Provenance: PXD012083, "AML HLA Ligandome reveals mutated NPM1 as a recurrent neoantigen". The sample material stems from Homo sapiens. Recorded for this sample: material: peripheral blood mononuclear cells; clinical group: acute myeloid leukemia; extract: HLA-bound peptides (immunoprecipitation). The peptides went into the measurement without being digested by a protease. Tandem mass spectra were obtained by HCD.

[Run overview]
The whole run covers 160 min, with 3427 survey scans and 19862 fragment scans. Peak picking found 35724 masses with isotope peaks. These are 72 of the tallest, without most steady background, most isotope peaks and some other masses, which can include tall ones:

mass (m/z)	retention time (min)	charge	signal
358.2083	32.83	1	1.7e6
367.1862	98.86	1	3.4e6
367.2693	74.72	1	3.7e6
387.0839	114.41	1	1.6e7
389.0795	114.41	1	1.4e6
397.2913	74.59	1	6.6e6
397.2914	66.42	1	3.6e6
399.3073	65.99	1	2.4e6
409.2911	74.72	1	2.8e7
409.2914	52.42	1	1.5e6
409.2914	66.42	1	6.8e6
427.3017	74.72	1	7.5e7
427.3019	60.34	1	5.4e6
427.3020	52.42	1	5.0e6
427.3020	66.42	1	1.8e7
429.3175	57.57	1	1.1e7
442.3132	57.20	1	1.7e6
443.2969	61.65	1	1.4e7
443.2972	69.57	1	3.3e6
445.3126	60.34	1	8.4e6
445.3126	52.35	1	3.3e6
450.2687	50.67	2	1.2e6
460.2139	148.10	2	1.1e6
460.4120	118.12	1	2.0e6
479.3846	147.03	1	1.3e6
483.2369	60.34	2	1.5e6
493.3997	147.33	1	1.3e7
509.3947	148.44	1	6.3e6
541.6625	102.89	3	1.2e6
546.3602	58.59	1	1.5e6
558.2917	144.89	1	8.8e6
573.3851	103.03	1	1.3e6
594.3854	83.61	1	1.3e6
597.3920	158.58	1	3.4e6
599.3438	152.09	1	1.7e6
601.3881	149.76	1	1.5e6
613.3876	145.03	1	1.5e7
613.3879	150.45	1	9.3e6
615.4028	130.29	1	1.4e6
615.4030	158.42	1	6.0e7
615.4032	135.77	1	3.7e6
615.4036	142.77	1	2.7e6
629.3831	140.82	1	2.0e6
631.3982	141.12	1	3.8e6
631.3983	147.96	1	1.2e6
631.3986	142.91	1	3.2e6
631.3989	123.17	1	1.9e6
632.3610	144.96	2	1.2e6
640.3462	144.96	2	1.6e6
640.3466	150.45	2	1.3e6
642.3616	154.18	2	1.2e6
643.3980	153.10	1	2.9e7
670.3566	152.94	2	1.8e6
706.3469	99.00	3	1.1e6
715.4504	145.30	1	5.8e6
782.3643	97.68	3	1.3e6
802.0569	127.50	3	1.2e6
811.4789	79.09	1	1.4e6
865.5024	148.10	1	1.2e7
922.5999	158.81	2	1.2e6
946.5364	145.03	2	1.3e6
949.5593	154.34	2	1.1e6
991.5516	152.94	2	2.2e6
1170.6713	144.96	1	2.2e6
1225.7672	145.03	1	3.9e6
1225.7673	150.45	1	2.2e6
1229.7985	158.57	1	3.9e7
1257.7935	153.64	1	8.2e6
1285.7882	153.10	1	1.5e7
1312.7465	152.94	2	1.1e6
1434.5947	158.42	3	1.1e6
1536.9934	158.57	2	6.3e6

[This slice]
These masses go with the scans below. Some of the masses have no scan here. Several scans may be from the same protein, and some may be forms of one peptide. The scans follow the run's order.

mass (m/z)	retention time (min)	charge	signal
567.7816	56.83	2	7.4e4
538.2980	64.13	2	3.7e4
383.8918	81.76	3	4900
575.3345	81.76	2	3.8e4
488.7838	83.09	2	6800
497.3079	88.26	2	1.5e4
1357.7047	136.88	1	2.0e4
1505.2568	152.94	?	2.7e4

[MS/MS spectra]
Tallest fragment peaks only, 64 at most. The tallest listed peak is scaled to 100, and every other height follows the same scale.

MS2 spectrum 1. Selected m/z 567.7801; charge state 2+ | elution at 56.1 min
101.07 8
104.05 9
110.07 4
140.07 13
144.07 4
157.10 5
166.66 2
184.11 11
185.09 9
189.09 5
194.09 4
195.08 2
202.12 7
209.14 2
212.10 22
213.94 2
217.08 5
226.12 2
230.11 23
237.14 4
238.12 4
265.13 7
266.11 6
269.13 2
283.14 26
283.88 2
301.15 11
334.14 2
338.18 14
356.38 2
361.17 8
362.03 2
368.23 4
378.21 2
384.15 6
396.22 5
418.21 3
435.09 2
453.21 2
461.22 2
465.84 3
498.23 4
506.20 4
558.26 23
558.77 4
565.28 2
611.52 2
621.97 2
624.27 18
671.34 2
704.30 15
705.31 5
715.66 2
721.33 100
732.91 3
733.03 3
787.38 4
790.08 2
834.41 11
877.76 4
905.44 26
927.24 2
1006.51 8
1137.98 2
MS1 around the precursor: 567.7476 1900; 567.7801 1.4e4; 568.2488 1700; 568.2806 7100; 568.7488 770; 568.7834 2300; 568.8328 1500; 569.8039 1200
Suggested sequence: QTALPGNDRY 99%
Source protein: Ubiquitin carboxyl-terminal hydrolase 25 (USP25, Q9UHP3)
Matched peaks: 101.07 is a1 | 202.12 is a2 | 212.10 is b2-H2O | 230.11 is b2 | 269.13 is int. PGN | 283.14 is b3-H2O | 301.15 is b3 | 338.18 is y2 | 361.17 is y6^2+ | 396.22 is b4-H2O | 453.21 is y3 | 558.77 is precursor-H2O^2+ | 624.27 is y5 | 704.30 is y6-NH3 | 721.33 is y6 | 834.41 is y7 | 905.44 is y8 | 1006.51 is y9

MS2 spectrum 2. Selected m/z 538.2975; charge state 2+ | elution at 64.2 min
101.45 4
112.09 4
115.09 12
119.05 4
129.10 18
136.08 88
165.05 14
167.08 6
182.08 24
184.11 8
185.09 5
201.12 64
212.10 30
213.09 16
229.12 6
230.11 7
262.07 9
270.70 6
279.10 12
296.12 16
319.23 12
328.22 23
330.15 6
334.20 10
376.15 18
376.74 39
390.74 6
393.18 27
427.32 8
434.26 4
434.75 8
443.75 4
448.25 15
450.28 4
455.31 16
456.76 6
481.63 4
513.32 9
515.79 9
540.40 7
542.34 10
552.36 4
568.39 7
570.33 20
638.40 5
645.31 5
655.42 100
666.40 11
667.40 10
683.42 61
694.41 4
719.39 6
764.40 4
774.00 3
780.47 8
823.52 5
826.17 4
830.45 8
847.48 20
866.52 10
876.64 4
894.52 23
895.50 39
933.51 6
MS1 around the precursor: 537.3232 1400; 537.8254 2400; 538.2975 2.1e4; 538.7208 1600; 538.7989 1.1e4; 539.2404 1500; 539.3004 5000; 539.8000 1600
Suggested sequence: DIKRGIPNY 99%
Source protein: Ubiquitin recognition factor in ER-associated degradation protein 1 (UFD1, Q92890)
Matched peaks: 112.09 is imm(R-NH3) | 136.08 is imm(Y) | 182.08 is y1 | 184.11 is int. PN-CO | 201.12 is a2 | 212.10 is int. PN | 229.12 is b2 | 279.10 is y2-NH3 | 296.12 is y2 | 376.15 is y3-NH3 | 390.74 is b7^2+ | 393.18 is y3 | 455.31 is int. IKRG | 513.32 is b4 | 542.34 is a5 | 570.33 is b5 | 655.42 is a6 | 683.42 is b6 | 719.39 is y6 | 780.47 is b7 | 830.45 is y7-NH3 | 847.48 is y7 | 866.52 is a8 | 894.52 is b8

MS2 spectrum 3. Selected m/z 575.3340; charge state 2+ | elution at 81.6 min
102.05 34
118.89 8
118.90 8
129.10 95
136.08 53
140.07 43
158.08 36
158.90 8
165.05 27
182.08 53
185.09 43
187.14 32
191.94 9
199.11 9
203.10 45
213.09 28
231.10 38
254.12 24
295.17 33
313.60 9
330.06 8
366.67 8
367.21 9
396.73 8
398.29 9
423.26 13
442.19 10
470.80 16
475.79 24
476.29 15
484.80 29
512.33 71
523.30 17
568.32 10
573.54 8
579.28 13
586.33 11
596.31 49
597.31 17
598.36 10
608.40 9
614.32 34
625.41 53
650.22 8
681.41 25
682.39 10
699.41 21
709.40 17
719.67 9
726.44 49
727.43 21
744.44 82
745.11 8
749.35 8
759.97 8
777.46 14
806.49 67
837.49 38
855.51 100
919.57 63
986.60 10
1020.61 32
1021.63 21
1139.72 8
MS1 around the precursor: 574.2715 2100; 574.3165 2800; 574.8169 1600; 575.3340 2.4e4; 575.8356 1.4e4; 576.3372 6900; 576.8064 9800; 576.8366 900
Suggested sequence: ETINRIKLY 99%
Source protein: Rab GDP dissociation inhibitor beta (GDI2, P50395)
Matched peaks: 102.05 is a1 | 136.08 is imm(Y) | 182.08 is y1 | 203.10 is a2 | 213.09 is b2-H2O | 231.10 is b2 | 295.17 is y2 | 398.29 is int. RIK | 423.26 is y3 | 475.79 is b8-H2O^2+ | 476.29 is b8-NH3^2+ | 484.80 is b8^2+ | 512.33 is int. NRIK | 586.33 is a5 | 596.31 is b5-H2O | 614.32 is b5 | 709.40 is b6-H2O | 806.49 is y6 | 837.49 is b7-H2O | 855.51 is b7 | 919.57 is y7 | 1020.61 is y8

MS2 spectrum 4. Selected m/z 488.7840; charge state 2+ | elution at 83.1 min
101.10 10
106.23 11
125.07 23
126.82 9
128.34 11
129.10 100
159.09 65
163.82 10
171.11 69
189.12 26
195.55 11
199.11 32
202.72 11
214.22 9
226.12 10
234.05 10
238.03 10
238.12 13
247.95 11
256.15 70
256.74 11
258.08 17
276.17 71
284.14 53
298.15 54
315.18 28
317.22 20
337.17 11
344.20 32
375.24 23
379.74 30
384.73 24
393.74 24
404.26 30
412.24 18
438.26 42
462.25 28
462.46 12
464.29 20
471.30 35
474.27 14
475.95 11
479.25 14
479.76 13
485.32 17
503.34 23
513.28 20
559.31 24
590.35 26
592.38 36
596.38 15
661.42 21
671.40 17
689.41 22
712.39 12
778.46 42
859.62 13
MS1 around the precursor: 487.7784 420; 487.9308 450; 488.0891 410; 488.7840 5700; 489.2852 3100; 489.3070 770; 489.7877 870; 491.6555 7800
Suggested sequence: TPWKFKVA 99%
Source protein: Tyrosine-protein kinase JAK1 (JAK1, P23458)
Matched peaks: 159.09 is imm(W) | 171.11 is a2 | 189.12 is y2 | 199.11 is b2 | 317.22 is y3 | 375.24 is int. FKV | 412.24 is int. PWK | 438.26 is y7^2+ | 462.25 is int. WKF | 464.29 is y4 | 503.34 is int. KFKV | 513.28 is b4 | 590.35 is int. WKFK | 592.38 is y5 | 778.46 is y6

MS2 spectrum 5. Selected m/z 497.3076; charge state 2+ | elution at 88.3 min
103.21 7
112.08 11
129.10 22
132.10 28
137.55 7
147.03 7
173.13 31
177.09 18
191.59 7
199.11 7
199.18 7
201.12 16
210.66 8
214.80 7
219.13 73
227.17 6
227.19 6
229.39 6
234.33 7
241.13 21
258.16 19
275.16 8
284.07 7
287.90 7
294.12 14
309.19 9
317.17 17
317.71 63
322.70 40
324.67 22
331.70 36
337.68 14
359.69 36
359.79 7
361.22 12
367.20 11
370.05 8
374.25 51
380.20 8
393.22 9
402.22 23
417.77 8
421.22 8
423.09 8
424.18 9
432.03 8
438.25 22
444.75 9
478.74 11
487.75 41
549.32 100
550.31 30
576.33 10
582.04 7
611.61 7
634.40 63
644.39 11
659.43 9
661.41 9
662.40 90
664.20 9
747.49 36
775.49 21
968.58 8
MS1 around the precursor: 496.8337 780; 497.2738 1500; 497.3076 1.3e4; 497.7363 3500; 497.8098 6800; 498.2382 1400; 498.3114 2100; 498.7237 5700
Suggested sequence: TRYKIISL 99%
Source protein: 5'-3' exoribonuclease 1 (XRN1, Q8IZH2)
Matched peaks: 132.10 is y1 | 201.12 is y2-H2O | 219.13 is y2 | 241.13 is b2-NH3 | 258.16 is b2 | 275.16 is b4^2+ | 322.70 is b5-H2O^2+ | 331.70 is b5^2+ | 393.22 is a3 | 421.22 is b3 | 549.32 is b4 | 634.40 is a5 | 644.39 is b5-H2O | 662.40 is b5 | 747.49 is a6 | 775.49 is b6

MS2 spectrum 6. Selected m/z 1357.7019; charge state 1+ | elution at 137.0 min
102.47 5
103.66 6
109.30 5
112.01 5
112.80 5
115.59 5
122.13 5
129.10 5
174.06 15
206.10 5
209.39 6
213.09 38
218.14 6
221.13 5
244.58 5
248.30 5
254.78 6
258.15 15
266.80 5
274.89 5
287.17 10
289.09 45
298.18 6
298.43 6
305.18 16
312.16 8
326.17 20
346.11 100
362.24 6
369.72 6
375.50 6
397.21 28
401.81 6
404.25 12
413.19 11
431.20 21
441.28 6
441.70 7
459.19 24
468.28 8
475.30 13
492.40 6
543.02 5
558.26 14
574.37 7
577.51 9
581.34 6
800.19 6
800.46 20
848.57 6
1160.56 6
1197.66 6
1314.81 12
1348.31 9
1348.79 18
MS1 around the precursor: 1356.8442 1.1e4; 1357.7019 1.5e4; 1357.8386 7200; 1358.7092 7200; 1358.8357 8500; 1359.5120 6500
Suggested sequence: (ac)-MDGIVPDIAVGTK 99%
Source protein: Polypyrimidine tract-binding protein 1 (PTBP1, P26599)
Matched peaks: 129.10 is y1-H2O | 174.06 is b1 | 258.15 is int. VGT | 289.09 is b2 | 305.18 is y3 | 312.16 is int. VPD | 326.17 is int. PDI | 346.11 is b3 | 397.21 is int. PDIA | 404.25 is y4 | 431.20 is a4 | 459.19 is b4 | 475.30 is y5 | 558.26 is b5 | 800.46 is y8

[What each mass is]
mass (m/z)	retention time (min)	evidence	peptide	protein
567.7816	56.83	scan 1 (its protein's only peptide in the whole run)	QTALPGNDRY	USP25 (rests on one peptide)
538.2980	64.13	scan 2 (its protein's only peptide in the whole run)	DIKRGIPNY	UFD1 (rests on one peptide)
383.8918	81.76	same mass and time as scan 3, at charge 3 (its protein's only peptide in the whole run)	ETINRIKLY	GDI2 (rests on one peptide)
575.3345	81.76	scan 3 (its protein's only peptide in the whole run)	ETINRIKLY	GDI2 (rests on one peptide)
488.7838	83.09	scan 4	TPWKFKVA	JAK1
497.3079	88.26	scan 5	TRYKIISL	XRN1
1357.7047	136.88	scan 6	(ac)-MDGIVPDIAVGTK	PTBP1
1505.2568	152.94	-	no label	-